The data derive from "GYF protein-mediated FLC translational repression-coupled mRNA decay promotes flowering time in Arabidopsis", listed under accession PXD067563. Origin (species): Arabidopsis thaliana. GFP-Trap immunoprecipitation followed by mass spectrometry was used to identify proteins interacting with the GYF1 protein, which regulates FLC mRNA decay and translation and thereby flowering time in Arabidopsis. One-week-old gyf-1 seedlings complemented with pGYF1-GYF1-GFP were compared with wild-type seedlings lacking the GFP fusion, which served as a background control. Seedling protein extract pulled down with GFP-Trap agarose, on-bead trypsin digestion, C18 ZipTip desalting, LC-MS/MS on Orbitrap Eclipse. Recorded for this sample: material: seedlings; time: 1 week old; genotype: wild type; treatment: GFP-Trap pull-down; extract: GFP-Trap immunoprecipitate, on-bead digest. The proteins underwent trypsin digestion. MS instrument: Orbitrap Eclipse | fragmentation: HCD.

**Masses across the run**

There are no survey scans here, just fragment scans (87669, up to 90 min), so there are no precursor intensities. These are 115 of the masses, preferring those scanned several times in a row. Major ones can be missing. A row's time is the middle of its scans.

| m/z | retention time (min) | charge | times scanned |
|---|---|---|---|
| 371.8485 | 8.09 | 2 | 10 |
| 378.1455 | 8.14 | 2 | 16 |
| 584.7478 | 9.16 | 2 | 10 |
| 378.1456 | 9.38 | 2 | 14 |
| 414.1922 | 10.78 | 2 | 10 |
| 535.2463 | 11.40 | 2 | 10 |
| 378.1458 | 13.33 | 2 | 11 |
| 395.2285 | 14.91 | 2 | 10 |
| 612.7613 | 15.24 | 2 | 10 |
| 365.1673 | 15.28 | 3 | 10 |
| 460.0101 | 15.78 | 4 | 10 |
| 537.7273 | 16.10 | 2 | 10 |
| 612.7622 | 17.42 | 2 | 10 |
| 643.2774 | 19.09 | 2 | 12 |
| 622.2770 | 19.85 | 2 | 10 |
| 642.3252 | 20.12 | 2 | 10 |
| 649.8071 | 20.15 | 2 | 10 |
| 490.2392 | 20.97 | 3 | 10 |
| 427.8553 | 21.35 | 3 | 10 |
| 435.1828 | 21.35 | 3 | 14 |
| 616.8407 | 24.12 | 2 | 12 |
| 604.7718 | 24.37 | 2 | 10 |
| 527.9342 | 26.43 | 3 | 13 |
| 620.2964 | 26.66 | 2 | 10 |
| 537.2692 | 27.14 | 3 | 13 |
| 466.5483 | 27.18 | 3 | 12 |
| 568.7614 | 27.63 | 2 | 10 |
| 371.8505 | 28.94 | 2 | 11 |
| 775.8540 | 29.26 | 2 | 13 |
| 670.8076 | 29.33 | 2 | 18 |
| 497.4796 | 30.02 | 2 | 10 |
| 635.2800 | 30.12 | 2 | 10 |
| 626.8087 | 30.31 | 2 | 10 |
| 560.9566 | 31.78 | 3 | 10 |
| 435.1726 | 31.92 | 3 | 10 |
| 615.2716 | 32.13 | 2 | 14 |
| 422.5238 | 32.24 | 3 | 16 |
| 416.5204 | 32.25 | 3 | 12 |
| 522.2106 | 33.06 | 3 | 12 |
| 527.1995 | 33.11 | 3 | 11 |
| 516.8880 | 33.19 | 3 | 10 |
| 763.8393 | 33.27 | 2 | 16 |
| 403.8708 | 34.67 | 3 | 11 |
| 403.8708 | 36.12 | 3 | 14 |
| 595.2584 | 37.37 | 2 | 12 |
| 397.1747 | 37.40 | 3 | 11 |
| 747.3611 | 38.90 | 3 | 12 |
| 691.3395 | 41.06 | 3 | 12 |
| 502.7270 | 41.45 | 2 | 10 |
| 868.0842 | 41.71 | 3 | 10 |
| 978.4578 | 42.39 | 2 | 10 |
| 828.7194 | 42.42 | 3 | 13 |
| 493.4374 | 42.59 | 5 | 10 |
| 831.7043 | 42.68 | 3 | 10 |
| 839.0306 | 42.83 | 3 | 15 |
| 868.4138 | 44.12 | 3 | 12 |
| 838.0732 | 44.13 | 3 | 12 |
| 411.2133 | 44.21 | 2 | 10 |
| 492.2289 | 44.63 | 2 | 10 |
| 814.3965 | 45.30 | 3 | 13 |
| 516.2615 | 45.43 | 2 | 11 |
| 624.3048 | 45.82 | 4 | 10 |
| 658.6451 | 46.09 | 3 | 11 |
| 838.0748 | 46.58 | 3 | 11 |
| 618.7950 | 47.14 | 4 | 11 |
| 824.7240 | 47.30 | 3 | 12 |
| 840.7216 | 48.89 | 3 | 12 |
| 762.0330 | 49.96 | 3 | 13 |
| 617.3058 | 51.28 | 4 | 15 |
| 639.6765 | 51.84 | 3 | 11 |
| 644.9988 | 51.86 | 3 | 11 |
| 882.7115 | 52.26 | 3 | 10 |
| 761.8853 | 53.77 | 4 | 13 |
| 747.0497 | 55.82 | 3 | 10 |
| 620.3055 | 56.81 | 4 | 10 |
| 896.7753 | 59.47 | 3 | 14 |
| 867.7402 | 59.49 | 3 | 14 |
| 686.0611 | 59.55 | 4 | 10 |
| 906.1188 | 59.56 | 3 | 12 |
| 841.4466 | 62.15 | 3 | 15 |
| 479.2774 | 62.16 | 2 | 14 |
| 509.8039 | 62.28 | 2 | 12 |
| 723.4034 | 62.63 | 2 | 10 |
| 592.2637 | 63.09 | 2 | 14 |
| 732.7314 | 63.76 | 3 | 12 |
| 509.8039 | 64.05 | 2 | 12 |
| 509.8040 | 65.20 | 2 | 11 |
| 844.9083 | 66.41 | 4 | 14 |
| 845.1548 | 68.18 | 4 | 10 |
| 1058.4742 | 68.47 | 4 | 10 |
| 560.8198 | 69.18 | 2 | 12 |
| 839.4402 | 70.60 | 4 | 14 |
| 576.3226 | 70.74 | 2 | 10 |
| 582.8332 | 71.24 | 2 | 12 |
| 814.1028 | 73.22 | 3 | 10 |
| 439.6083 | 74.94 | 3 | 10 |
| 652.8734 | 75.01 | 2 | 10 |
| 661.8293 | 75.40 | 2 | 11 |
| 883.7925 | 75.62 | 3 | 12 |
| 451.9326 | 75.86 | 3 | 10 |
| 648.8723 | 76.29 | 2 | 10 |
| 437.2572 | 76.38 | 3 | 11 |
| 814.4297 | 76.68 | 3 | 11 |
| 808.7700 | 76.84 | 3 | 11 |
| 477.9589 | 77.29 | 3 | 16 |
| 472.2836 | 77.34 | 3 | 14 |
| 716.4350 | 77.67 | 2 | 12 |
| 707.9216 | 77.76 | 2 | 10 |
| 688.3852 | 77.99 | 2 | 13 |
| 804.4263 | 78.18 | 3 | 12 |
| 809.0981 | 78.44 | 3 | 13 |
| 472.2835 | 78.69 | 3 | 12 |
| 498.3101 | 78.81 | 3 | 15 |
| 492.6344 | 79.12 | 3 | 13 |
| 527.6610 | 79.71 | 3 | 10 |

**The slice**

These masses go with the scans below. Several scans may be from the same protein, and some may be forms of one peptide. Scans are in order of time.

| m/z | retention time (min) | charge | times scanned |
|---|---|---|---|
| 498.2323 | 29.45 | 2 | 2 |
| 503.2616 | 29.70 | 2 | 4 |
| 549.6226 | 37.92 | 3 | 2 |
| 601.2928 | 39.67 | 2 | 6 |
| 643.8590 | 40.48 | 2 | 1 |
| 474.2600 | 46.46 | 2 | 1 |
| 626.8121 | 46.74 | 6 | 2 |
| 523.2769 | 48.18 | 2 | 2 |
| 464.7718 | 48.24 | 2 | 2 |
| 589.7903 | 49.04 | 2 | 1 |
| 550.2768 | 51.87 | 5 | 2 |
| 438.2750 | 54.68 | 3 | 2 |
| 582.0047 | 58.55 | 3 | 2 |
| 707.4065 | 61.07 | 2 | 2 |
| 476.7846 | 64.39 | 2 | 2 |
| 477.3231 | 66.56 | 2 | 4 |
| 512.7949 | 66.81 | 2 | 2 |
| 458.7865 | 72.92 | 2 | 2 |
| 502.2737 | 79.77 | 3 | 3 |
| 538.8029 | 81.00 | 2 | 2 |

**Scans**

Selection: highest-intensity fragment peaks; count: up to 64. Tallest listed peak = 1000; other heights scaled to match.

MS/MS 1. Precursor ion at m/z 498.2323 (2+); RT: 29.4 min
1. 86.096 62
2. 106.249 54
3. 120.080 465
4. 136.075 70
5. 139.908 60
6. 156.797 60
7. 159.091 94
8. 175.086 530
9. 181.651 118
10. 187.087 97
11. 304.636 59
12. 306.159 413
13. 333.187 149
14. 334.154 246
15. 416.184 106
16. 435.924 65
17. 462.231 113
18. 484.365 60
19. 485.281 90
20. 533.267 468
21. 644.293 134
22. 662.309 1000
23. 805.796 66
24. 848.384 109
Candidate sequences:
1. FWEAETGR	99%
Protein: Target of rapamycin complex subunit LST8-1 (LST8-1, Q9LV27)
Assignments: 333.19 is y3, 462.23 is y4, 533.27 is y5, 662.31 is y6, 848.38 is y7, 334.15 is b2, 644.29 is y6-18, 416.18 is y7-17^2, 306.16 is a2, 120.08 is immonium F, 159.09 is immonium W

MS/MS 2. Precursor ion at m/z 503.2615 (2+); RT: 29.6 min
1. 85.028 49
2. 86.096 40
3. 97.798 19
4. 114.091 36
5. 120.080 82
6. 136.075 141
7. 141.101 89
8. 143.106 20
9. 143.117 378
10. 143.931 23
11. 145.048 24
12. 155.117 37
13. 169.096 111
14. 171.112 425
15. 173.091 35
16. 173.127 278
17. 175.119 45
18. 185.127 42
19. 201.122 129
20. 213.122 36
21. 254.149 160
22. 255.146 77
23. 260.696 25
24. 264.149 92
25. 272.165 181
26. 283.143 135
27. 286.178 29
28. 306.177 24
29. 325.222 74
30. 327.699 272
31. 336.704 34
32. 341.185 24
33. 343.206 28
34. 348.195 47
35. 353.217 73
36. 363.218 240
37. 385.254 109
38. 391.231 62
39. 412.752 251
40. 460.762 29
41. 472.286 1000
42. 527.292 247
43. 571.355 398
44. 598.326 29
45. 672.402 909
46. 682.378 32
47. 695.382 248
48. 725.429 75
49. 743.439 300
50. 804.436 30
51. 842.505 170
Candidate sequences:
1. YFPAPSPAR	80%
Protein: Reactive Intermediate Deaminase A, chloroplastic (RIDA, Q94JQ4), if the peptide is right
Assignments: 175.12 is y1, 343.21 is y3, 527.29 is y5, 264.15 is y5^2, 598.33 is y6, 695.38 is y7, 348.20 is y7^2, 255.15 is y5-18^2, 283.14 is a2, 120.08 is immonium F, 136.08 is immonium Y

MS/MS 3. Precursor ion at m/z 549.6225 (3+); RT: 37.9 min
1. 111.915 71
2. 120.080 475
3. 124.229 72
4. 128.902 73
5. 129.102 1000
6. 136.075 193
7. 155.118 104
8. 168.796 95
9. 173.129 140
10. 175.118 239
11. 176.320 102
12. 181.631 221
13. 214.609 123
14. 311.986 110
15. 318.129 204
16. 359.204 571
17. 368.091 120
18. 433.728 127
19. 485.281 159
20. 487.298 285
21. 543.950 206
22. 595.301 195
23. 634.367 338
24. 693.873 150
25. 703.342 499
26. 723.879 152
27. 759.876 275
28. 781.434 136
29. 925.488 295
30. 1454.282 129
Candidate sequences:
1. KLSETYGSFFKPSR	99%
Protein: Peroxisomal fatty acid beta-oxidation multifunctional protein AIM1 (AIM1, Q9ZPI6)
Assignments: 175.12 is y1, 359.20 is y3, 487.30 is y4, 634.37 is y5, 781.43 is y6, 925.49 is y8, 595.30 is y10^2, 703.34 is y12^2, 759.88 is y13^2, 543.95 is prec-17^3, 318.13 is SET internal, 120.08 is immonium F, 136.08 is immonium Y

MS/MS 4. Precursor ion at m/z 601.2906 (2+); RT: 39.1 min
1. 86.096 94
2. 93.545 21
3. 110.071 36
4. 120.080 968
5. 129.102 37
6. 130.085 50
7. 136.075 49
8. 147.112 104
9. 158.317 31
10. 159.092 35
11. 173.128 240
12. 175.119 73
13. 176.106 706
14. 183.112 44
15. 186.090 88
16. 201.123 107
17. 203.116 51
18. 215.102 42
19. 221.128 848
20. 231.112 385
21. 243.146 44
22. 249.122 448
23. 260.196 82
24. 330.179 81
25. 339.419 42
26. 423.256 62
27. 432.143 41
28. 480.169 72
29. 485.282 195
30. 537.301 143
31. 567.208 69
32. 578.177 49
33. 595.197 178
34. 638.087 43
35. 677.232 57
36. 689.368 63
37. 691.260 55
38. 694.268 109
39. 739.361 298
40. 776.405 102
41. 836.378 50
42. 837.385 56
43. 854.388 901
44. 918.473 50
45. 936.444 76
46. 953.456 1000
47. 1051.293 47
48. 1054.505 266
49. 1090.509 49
Candidate sequences:
1. FTVDSDNYIK	99%
Protein: Acireductone dioxygenase 3 (ARD3, Q8W108) (or a close relative)
Assignments: 147.11 is y1, 260.20 is y2, 423.26 is y3, 537.30 is y4, 739.36 is y6, 854.39 is y7, 953.46 is y8, 1054.51 is y9, 249.12 is b2, 129.10 is y1-18, 130.09 is y1-17, 836.38 is y7-18, 231.11 is b2-18, 330.18 is b3-18, 221.13 is a2, 173.13 is TV-28 internal, 183.11 is TV-18 internal, 201.12 is TV internal, 215.10 is VD internal, 480.17 is SDNY internal, 86.10 is immonium L/I, 120.08 is immonium F, 136.08 is immonium Y

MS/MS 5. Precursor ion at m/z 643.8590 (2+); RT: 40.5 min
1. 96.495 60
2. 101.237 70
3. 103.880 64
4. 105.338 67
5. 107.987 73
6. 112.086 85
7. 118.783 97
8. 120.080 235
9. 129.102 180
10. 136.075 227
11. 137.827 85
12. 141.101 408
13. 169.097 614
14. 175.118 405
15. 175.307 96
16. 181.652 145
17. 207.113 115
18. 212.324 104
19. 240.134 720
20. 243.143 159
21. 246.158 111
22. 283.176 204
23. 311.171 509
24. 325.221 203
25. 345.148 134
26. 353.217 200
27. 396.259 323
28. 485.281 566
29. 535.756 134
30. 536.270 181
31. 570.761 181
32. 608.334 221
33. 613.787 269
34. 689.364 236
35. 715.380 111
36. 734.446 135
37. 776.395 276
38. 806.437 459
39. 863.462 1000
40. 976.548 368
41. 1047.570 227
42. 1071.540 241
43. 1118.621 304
Candidate sequences:
1. APAALGPYSQAIK	99%
Protein: Reactive Intermediate Deaminase A, chloroplastic (RIDA, Q94JQ4)
Assignments: 806.44 is y7, 863.46 is y8, 976.55 is y9, 1047.57 is y10, 1118.62 is y11, 608.33 is y12^2, 169.10 is b2, 240.13 is b3, 311.17 is b4, 129.10 is y1-18, 141.10 is a2, 283.18 is a4, 353.22 is PAAL internal, 136.08 is immonium Y

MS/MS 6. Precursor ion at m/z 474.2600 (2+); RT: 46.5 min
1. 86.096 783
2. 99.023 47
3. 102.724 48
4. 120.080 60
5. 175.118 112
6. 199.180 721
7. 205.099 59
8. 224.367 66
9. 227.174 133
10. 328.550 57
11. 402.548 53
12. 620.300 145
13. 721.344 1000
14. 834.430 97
Candidate sequences:
1. LITMQWR	95%
Protein: Trafficking protein particle complex II-specific subunit 130 homolog (TRS130, F4K0C4)
Assignments: 175.12 is y1, 620.30 is y4, 721.34 is y5, 834.43 is y6, 227.17 is b2, 199.18 is a2, 86.10 is immonium L/I

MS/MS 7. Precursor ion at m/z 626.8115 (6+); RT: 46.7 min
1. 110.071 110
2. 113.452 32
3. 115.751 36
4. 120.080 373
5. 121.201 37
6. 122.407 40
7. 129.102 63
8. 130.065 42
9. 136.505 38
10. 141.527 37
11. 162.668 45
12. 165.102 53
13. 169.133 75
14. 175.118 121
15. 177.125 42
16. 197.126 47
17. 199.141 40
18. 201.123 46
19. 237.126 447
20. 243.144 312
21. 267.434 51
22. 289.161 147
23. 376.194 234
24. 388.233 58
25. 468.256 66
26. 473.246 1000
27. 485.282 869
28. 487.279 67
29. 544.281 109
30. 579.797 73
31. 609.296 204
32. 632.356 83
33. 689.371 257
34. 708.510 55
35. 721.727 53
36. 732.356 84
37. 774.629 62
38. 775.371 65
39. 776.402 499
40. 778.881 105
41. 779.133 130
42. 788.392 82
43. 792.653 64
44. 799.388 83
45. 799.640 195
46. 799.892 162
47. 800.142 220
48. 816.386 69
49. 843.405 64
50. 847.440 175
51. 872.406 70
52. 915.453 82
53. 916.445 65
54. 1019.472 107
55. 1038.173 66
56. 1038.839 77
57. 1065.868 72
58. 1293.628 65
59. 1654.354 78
Candidate sequences:
1. VSDVHTLYWEQSGKPDGHPVVFLHGGPGGGTAPSNR	60%
Protein: Proline iminopeptidase (PIP, P93732), if the peptide is right
Assignments: 175.12 is y1, 289.16 is y2, 376.19 is y3, 473.25 is y4, 237.13 is y4^2, 544.28 is y5, 816.39 is y9, 915.45 is b8, 110.07 is immonium H, 120.08 is immonium F

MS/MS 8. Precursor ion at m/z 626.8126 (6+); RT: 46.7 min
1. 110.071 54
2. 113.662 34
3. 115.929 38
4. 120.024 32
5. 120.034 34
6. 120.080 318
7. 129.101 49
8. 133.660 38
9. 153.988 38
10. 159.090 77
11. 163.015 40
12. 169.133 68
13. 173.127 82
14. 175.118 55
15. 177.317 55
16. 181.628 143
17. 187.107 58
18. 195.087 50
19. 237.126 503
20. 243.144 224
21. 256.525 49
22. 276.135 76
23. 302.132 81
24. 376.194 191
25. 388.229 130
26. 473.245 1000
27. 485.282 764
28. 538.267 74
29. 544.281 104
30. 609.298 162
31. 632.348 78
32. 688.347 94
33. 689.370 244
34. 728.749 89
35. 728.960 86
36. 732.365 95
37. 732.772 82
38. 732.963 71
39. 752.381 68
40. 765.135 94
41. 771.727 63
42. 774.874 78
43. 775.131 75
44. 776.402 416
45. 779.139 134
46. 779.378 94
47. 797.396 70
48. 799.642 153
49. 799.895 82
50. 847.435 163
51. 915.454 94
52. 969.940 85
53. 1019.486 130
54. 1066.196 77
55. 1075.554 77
Candidate sequences:
1. VSDVHTLYWEQSGKPDGHPVVFLHGGPGGGTAPSNR	90%
Protein: Proline iminopeptidase (PIP, P93732)
Assignments: 175.12 is y1, 376.19 is y3, 473.25 is y4, 237.13 is y4^2, 544.28 is y5, 187.11 is b2, 302.13 is b3, 538.27 is b5, 752.38 is b7, 915.45 is b8, 110.07 is immonium H, 120.08 is immonium F, 159.09 is immonium W

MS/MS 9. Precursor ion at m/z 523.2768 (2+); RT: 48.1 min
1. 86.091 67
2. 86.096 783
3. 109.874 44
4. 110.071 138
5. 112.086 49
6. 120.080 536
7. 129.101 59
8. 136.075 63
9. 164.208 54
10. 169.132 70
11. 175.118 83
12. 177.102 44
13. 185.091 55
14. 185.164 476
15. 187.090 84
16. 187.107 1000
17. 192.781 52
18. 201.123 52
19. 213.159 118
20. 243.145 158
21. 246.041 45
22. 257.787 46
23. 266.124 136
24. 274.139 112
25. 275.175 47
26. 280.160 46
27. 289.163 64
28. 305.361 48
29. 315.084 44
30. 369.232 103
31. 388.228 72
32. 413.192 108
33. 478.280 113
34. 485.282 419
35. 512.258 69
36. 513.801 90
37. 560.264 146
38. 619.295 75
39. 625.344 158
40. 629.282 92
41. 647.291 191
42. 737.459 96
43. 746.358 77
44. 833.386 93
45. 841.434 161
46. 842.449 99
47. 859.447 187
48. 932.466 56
Candidate sequences:
1. IVGAHFFSPA	99%
Protein: Peroxisomal fatty acid beta-oxidation multifunctional protein AIM1 (AIM1, Q9ZPI6) (or a close relative)
Assignments: 187.11 is y2, 274.14 is y3, 833.39 is y8, 932.47 is y9, 213.16 is b2, 478.28 is b5, 625.34 is b6, 859.45 is b8, 841.43 is b8-18, 185.16 is a2, 185.09 is SP internal, 266.12 is GAH internal, 413.19 is GAHF internal, 86.10 is immonium L/I, 110.07 is immonium H, 120.08 is immonium F

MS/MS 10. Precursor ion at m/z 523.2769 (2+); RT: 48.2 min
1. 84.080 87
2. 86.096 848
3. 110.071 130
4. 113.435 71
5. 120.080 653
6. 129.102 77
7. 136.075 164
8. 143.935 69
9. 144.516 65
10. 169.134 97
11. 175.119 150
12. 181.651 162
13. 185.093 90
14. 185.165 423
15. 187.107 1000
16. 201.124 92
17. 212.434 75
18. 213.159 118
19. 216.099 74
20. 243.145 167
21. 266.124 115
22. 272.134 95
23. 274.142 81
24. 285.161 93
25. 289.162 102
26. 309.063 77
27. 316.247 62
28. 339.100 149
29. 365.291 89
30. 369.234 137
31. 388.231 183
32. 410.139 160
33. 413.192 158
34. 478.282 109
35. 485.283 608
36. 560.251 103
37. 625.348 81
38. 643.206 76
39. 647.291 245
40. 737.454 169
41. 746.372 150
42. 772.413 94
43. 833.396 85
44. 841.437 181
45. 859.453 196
The same precursor as scan 9 and at about the same time. Recurring here: scan 9's b2, b5, b6, b8, y2, y3 and y8.
Candidate sequences:
1. IVGAHFFSPA	98%
Protein: Peroxisomal fatty acid beta-oxidation multifunctional protein AIM1 (AIM1, Q9ZPI6) (or a close relative)
Assignments: 187.11 is y2, 274.14 is y3, 833.40 is y8, 213.16 is b2, 478.28 is b5, 625.35 is b6, 772.41 is b7, 859.45 is b8, 841.44 is b8-18, 185.17 is a2, 185.09 is SP internal, 266.12 is GAH internal, 413.19 is GAHF internal, 86.10 is immonium L/I, 110.07 is immonium H, 120.08 is immonium F

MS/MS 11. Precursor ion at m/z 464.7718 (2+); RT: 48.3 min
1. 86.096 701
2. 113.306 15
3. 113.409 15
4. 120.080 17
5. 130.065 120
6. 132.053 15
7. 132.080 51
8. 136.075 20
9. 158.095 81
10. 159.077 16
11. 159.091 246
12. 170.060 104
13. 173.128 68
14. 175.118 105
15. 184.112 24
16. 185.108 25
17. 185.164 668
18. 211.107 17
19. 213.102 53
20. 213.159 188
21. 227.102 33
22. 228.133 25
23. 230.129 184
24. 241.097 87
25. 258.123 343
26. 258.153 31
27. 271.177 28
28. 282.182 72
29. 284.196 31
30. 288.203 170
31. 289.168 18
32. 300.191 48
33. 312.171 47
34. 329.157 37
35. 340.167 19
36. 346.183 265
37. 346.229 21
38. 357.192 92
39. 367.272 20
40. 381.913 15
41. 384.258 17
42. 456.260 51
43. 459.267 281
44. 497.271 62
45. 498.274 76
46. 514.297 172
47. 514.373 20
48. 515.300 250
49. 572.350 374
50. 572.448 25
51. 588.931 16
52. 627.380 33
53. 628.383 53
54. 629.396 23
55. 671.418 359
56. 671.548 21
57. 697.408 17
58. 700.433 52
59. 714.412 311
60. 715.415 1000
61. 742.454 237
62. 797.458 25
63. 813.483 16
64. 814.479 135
Candidate sequences:
1. WAVLIGGGR	99%
Protein: Nicotinate-nucleotide pyrophosphorylase [carboxylating], chloroplastic (QPT, Q9ZU32)
Assignments: 175.12 is y1, 346.18 is y4, 459.27 is y5, 572.35 is y6, 671.42 is y7, 742.45 is y8, 258.12 is b2, 357.19 is b3, 697.41 is b7, 329.16 is y4-17, 230.13 is a2, 456.26 is prec-17^2, 228.13 is IGG internal, 284.20 is AVL internal, 86.10 is immonium L/I, 159.09 is immonium W
Probably mixed in: LVSLPEIR/2 at m/z 463.79, with 213.16 is b2, 288.20 is y2, 300.19 is b3, 514.30 is y4, 627.38 is y5, 714.41 is y6, 813.48 is y7

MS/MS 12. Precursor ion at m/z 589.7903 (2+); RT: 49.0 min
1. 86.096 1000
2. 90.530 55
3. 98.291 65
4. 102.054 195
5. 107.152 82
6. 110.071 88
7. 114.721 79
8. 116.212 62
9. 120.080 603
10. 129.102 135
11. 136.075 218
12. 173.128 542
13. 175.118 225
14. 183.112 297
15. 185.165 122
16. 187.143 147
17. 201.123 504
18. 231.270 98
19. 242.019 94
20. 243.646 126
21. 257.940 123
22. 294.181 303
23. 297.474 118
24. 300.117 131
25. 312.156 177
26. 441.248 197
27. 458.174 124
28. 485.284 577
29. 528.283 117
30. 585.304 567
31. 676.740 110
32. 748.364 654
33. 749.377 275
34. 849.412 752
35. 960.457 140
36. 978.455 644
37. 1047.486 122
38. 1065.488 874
Candidate sequences:
1. LSETYGSFFK	99%
Protein: Peroxisomal fatty acid beta-oxidation multifunctional protein AIM1 (AIM1, Q9ZPI6)
Assignments: 294.18 is y2, 441.25 is y3, 528.28 is y4, 585.30 is y5, 748.36 is y6, 849.41 is y7, 978.46 is y8, 1065.49 is y9, 201.12 is b2, 129.10 is y1-18, 183.11 is b2-18, 312.16 is b3-18, 173.13 is a2, 86.10 is immonium L/I, 102.05 is immonium E, 120.08 is immonium F, 136.08 is immonium Y

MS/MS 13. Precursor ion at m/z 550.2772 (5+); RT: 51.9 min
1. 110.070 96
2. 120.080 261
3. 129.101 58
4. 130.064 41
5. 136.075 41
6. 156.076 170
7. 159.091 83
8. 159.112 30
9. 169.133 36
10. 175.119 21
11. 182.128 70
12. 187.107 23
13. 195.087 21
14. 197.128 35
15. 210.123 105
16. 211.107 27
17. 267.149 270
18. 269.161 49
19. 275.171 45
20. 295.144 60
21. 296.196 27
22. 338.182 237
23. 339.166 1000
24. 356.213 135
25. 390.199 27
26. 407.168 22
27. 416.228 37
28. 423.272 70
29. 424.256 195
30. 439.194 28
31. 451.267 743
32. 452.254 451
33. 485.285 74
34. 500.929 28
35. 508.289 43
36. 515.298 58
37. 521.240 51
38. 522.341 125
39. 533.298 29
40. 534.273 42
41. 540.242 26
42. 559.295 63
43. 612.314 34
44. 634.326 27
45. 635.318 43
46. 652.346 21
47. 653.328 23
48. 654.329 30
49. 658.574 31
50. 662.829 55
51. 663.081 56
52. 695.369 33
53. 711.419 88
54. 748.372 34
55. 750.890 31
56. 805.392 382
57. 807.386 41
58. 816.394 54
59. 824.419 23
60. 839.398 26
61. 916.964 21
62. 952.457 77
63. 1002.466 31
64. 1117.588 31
Candidate sequences:
1. VSDVHTLYWEQSGKPDGHPVVFLH	90%
Protein: Proline iminopeptidase (PIP, P93732)
Assignments: 156.08 is y1, 269.16 is y2, 416.23 is y3, 515.30 is y4, 711.42 is y6, 356.21 is y6^2, 1117.59 is y10, 559.30 is y10^2, 695.37 is y13^2, 916.96 is y16^2, 187.11 is b2, 750.89 is y14-17^2, 807.39 is b14-17^2, 159.11 is a2, 296.20 is PVV internal, 338.18 is VHT internal, 407.17 is PDGH internal, 439.19 is SDVH internal, 451.27 is VHTL internal, 110.07 is immonium H, 120.08 is immonium F, 136.08 is immonium Y, 159.09 is immonium W

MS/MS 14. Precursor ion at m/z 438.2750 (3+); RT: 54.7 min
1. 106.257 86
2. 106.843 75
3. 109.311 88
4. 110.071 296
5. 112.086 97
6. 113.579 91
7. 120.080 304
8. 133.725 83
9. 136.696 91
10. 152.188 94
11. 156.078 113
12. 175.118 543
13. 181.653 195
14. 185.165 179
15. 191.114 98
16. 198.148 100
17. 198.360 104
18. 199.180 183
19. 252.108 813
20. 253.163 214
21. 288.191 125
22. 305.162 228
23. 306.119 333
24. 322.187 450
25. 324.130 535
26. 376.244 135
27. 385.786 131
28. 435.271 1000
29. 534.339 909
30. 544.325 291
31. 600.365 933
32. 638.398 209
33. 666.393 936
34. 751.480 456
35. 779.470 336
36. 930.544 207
Candidate sequences:
1. ILRPEGIVIFR	99%
Protein: Probable methyltransferase PMT14 (At4g18030, Q94EJ6)
Assignments: 175.12 is y1, 322.19 is y2, 435.27 is y3, 534.34 is y4, 930.54 is y8, 600.37 is y10^2, 666.39 is b6, 779.47 is b7, 305.16 is y2-17, 199.18 is a2, 638.40 is a6, 751.48 is a7, 112.09 is immonium R-17, 120.08 is immonium F

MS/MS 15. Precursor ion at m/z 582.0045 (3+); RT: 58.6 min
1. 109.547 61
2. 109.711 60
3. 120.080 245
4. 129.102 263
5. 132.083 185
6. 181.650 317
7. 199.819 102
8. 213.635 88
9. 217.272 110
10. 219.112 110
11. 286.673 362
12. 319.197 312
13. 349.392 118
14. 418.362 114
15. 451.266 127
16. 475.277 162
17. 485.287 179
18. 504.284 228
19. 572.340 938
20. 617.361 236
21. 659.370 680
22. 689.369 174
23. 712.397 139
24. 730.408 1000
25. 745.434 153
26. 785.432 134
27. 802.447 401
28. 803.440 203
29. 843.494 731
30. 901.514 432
Candidate sequences:
1. DKFLLQGVIASPGVTAK	99%
Protein: Vesicle-associated protein 1-1 (PVA11, Q8VZ95)
Assignments: 319.20 is y3, 572.34 is y6, 286.67 is y6^2, 659.37 is y7, 730.41 is y8, 843.49 is y9, 504.28 is b4, 617.36 is b5, 745.43 is b6, 802.45 is b7, 901.51 is b8, 451.27 is b8^2, 129.10 is y1-18, 712.40 is y8-18, 785.43 is b7-17, 120.08 is immonium F

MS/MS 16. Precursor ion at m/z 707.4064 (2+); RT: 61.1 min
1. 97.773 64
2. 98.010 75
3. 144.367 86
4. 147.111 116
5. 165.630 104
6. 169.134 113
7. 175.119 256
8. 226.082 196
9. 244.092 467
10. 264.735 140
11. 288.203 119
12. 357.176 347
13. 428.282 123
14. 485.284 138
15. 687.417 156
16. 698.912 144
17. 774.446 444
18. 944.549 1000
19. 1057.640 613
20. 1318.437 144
Candidate sequences:
1. QDIIGLSGQTLLR	99%
Protein: hypothetical protein (AXX17_At3g07450, A0A384LA38)
Assignments: 175.12 is y1, 288.20 is y2, 687.42 is y6, 774.45 is y7, 944.55 is y9, 1057.64 is y10, 244.09 is b2, 357.18 is b3, 226.08 is b2-18

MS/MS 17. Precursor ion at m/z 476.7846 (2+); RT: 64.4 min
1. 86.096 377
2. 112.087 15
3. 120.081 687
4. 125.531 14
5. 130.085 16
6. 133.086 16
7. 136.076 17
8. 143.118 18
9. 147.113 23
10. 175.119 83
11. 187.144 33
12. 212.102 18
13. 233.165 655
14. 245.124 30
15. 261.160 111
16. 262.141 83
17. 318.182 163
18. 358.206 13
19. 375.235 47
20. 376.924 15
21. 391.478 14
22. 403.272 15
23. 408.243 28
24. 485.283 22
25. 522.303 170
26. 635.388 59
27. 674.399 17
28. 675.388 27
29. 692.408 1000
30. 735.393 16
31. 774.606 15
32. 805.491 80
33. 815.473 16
Candidate sequences:
1. FIGLFLSR	99%
Protein: Chloroplast stem-loop binding protein of 41 kDa b, chloroplastic (CSP41B, Q9SA52)
Assignments: 175.12 is y1, 375.24 is y3, 522.30 is y4, 635.39 is y5, 692.41 is y6, 805.49 is y7, 261.16 is b2, 318.18 is b3, 245.12 is y2-17, 358.21 is y3-17, 674.40 is y6-18, 675.39 is y6-17, 233.17 is a2, 86.10 is immonium L/I, 112.09 is immonium R-17, 120.08 is immonium F

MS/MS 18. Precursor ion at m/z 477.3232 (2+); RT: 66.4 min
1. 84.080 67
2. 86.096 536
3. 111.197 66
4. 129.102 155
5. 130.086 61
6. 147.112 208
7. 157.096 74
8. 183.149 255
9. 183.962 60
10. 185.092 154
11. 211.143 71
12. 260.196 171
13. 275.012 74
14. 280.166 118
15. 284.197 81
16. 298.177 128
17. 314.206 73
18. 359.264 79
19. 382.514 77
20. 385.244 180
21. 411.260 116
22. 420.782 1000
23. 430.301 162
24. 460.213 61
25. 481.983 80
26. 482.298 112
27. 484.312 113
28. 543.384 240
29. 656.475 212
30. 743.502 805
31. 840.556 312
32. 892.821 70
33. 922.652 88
Candidate sequences:
1. LPSLIAVLK	99%
Protein: a variant or close relative of Serine/threonine-protein phosphatase (AT9943_LOCUS11533, A0A7G2EP35)
Assignments: 147.11 is y1, 260.20 is y2, 359.26 is y3, 430.30 is y4, 543.38 is y5, 656.48 is y6, 743.50 is y7, 840.56 is y8, 420.78 is y8^2, 211.14 is b2, 298.18 is b3, 411.26 is b4, 129.10 is y1-18, 130.09 is y1-17, 280.17 is b3-18, 183.15 is a2, 157.10 is PS-28 internal, 185.09 is PS internal, 284.20 is IAV internal, 314.21 is SLI internal, 385.24 is SLIA internal, 482.30 is PSLIA internal, 84.08 is immonium K-17, 86.10 is immonium L/I

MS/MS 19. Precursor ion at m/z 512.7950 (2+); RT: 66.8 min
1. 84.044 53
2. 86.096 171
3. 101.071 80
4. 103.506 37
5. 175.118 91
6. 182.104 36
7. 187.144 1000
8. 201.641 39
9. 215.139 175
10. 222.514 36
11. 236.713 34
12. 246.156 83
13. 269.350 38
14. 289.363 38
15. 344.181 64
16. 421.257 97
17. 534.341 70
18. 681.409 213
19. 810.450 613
Candidate sequences:
1. TIEFLFVR	99%
Protein: Sm-like protein LSM3B (LSM3B, Q9C6K5)
Assignments: 175.12 is y1, 421.26 is y3, 534.34 is y4, 681.41 is y5, 810.45 is y6, 215.14 is b2, 344.18 is b3, 187.14 is a2, 84.04 is immonium E-18, 86.10 is immonium L/I

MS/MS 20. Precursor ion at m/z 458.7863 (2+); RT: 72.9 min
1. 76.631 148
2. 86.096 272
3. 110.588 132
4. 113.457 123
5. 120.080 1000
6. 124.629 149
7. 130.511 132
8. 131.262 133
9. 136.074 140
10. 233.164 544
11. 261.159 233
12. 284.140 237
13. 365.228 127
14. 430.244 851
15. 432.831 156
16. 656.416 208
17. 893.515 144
Candidate sequences:
1. FLLLPWK	40%
Protein: Cryptochrome-2 (CRY2, Q96524), if the peptide is right
Assignments: 430.24 is y3, 656.42 is y5, 261.16 is b2, 233.16 is a2, 284.14 is PW internal, 86.10 is immonium L/I, 120.08 is immonium F

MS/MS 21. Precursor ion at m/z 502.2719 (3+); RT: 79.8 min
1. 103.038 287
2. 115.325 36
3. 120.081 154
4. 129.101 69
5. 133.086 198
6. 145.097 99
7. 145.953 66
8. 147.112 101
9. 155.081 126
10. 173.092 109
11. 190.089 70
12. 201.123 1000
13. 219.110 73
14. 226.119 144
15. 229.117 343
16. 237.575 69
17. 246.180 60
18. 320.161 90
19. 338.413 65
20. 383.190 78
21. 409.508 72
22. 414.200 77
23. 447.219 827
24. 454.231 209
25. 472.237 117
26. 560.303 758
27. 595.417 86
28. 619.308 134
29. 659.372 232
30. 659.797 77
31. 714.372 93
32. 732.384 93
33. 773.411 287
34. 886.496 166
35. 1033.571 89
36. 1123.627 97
Candidate sequences:
1. DLATAFLNVLGNEK	99%
Protein: Chloroplast stem-loop binding protein of 41 kDa b, chloroplastic (CSP41B, Q9SA52)
Assignments: 147.11 is y1, 447.22 is y4, 560.30 is y5, 659.37 is y6, 773.41 is y7, 886.50 is y8, 1033.57 is y9, 229.12 is b2, 472.24 is b5, 619.31 is b6, 732.38 is b7, 129.10 is y1-18, 383.19 is b4-18, 454.23 is b5-18, 714.37 is b7-18, 201.12 is a2, 145.10 is AT-28 internal, 155.08 is AT-18 internal, 173.09 is AT internal, 219.11 is AF internal, 320.16 is TAF internal, 414.20 is LGNE internal, 120.08 is immonium F

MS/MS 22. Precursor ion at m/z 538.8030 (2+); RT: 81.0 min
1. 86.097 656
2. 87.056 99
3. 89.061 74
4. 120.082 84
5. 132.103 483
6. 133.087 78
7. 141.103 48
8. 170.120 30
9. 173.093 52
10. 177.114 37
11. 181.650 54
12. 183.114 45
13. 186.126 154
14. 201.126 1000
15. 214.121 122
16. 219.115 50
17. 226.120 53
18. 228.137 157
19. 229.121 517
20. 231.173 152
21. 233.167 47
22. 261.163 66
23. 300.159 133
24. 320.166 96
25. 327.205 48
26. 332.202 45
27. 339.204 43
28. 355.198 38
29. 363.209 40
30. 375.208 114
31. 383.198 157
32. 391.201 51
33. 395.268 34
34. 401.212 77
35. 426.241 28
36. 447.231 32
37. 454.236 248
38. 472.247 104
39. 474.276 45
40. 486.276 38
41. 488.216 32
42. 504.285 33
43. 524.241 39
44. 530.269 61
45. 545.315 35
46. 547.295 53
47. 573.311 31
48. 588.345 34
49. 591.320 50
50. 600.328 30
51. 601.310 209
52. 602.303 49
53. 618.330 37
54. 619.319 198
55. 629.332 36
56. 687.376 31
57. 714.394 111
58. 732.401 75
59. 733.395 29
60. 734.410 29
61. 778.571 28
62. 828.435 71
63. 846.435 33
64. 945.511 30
Relative to scan 21, the neutral mass is about 428.20 Da lighter. Recurring here: that scan's b2, b5 and b6. Moved by the same mass: that scan's y5 to 132.10 (y1 here), y6 to 231.17 (y2 here).
Candidate sequences:
1. DLATAFLNVL	99%
Protein: Chloroplast stem-loop binding protein of 41 kDa b, chloroplastic (CSP41B, Q9SA52)
Assignments: 132.10 is y1, 231.17 is y2, 229.12 is b2, 300.16 is b3, 401.21 is b4, 472.25 is b5, 619.32 is b6, 732.40 is b7, 945.51 is b9, 327.21 is y3-18, 588.35 is y5-17, 383.20 is b4-18, 454.24 is b5-18, 601.31 is b6-18, 714.39 is b7-18, 828.44 is b8-18, 201.13 is a2, 591.32 is a6, 173.09 is AT internal, 186.13 is NV-28 internal, 214.12 is NV internal, 219.12 is AF internal, 228.14 is LN internal, 233.17 is FL-28 internal, 261.16 is FL internal, 320.17 is TAF internal, 332.20 is AFL internal, 375.21 is FLN internal, 391.20 is ATAF internal, 474.28 is FLNV internal, 86.10 is immonium L/I, 87.06 is immonium N, 120.08 is immonium F

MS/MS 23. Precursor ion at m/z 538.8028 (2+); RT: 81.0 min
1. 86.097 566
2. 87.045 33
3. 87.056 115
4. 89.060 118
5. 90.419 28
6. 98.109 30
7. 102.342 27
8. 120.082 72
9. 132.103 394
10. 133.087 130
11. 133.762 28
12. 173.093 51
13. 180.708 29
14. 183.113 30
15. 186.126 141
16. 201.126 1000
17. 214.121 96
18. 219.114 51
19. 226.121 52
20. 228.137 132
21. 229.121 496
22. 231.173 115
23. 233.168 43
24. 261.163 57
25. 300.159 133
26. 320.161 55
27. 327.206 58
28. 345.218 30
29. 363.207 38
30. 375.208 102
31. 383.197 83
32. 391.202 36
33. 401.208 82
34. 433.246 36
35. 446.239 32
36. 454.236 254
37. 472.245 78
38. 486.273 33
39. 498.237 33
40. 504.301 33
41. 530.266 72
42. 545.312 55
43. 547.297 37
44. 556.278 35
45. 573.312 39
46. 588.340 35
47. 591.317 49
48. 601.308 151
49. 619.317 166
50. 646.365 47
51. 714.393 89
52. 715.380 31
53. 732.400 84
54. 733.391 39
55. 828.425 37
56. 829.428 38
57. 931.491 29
The same precursor as scan 22 and at about the same time. Recurring here: that scan's b2, b3, b4, b5, b6, b7, y1 and y2.
Candidate sequences:
1. DLATAFLNVL	99%
Protein: Chloroplast stem-loop binding protein of 41 kDa b, chloroplastic (CSP41B, Q9SA52)
Assignments: 132.10 is y1, 231.17 is y2, 345.22 is y3, 229.12 is b2, 300.16 is b3, 401.21 is b4, 472.25 is b5, 619.32 is b6, 732.40 is b7, 327.21 is y3-18, 588.34 is y5-17, 383.20 is b4-18, 454.24 is b5-18, 601.31 is b6-18, 714.39 is b7-18, 201.13 is a2, 591.32 is a6, 173.09 is AT internal, 186.13 is NV-28 internal, 214.12 is NV internal, 219.11 is AF internal, 228.14 is LN internal, 233.17 is FL-28 internal, 261.16 is FL internal, 375.21 is FLN internal, 391.20 is ATAF internal, 433.25 is TAFL internal, 86.10 is immonium L/I, 87.06 is immonium N, 120.08 is immonium F

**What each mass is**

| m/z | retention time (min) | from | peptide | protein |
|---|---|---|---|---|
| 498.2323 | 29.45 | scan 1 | FWEAETGR | LST8-1 |
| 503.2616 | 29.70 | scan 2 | YFPAPSPAR (uncertain) | RIDA, if the peptide is right |
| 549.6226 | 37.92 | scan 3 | KLSETYGSFFKPSR | AIM1 |
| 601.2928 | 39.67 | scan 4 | FTVDSDNYIK | ARD3 (or a close relative) |
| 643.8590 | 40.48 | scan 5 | APAALGPYSQAIK | RIDA |
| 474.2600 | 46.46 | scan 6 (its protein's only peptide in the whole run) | LITMQWR | TRS130 (rests on one peptide) |
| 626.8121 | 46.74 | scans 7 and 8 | VSDVHTLYWEQSGKPDGHPVVFLHGGPGGGTAPSNR | PIP |
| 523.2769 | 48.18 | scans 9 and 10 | IVGAHFFSPA | AIM1 (or a close relative) |
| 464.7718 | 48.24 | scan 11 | WAVLIGGGR | QPT |
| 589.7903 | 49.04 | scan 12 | LSETYGSFFK | AIM1 |
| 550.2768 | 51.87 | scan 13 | VSDVHTLYWEQSGKPDGHPVVFLH | PIP |
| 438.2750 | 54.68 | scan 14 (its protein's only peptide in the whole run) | ILRPEGIVIFR | At4g18030 (rests on one peptide) |
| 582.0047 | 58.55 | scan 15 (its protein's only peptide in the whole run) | DKFLLQGVIASPGVTAK | PVA11 (rests on one peptide) |
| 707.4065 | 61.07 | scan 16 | QDIIGLSGQTLLR | hypothetical protein (A0A384LA38) |
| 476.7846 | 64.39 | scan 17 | FIGLFLSR | CSP41B |
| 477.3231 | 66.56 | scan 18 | LPSLIAVLK | a variant or close relative of Serine/threonine-protein phosphatase (A0A7G2EP35) |
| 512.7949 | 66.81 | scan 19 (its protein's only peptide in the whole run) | TIEFLFVR | LSM3B (rests on one peptide) |
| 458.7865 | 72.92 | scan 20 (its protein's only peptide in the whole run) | FLLLPWK (only a guess) | CRY2, if the peptide is right (rests on one peptide) |
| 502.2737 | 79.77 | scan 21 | DLATAFLNVLGNEK | CSP41B |
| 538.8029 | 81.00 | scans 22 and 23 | DLATAFLNVL | CSP41B |

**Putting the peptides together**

- Scans 3, 9, 10 and 12: 3 peptides of Peroxisomal fatty acid beta-oxidation multifunctional protein AIM1 (AIM1, Q9ZPI6). These scans cover residues 442-451 and 686-699 of its 721 residues. 1 of the peptides could also come from a close relative.
- Scans 8 and 13: 2 peptides of Proline iminopeptidase (PIP, P93732). These scans cover residues 80-115 of its 380 residues. Scan 7 may belong here too.
- Scans 17, 21, 22 and 23: 3 peptides of Chloroplast stem-loop binding protein of 41 kDa b, chloroplastic (CSP41B, Q9SA52). These scans cover residues 64-71 and 252-265 of its 378 residues.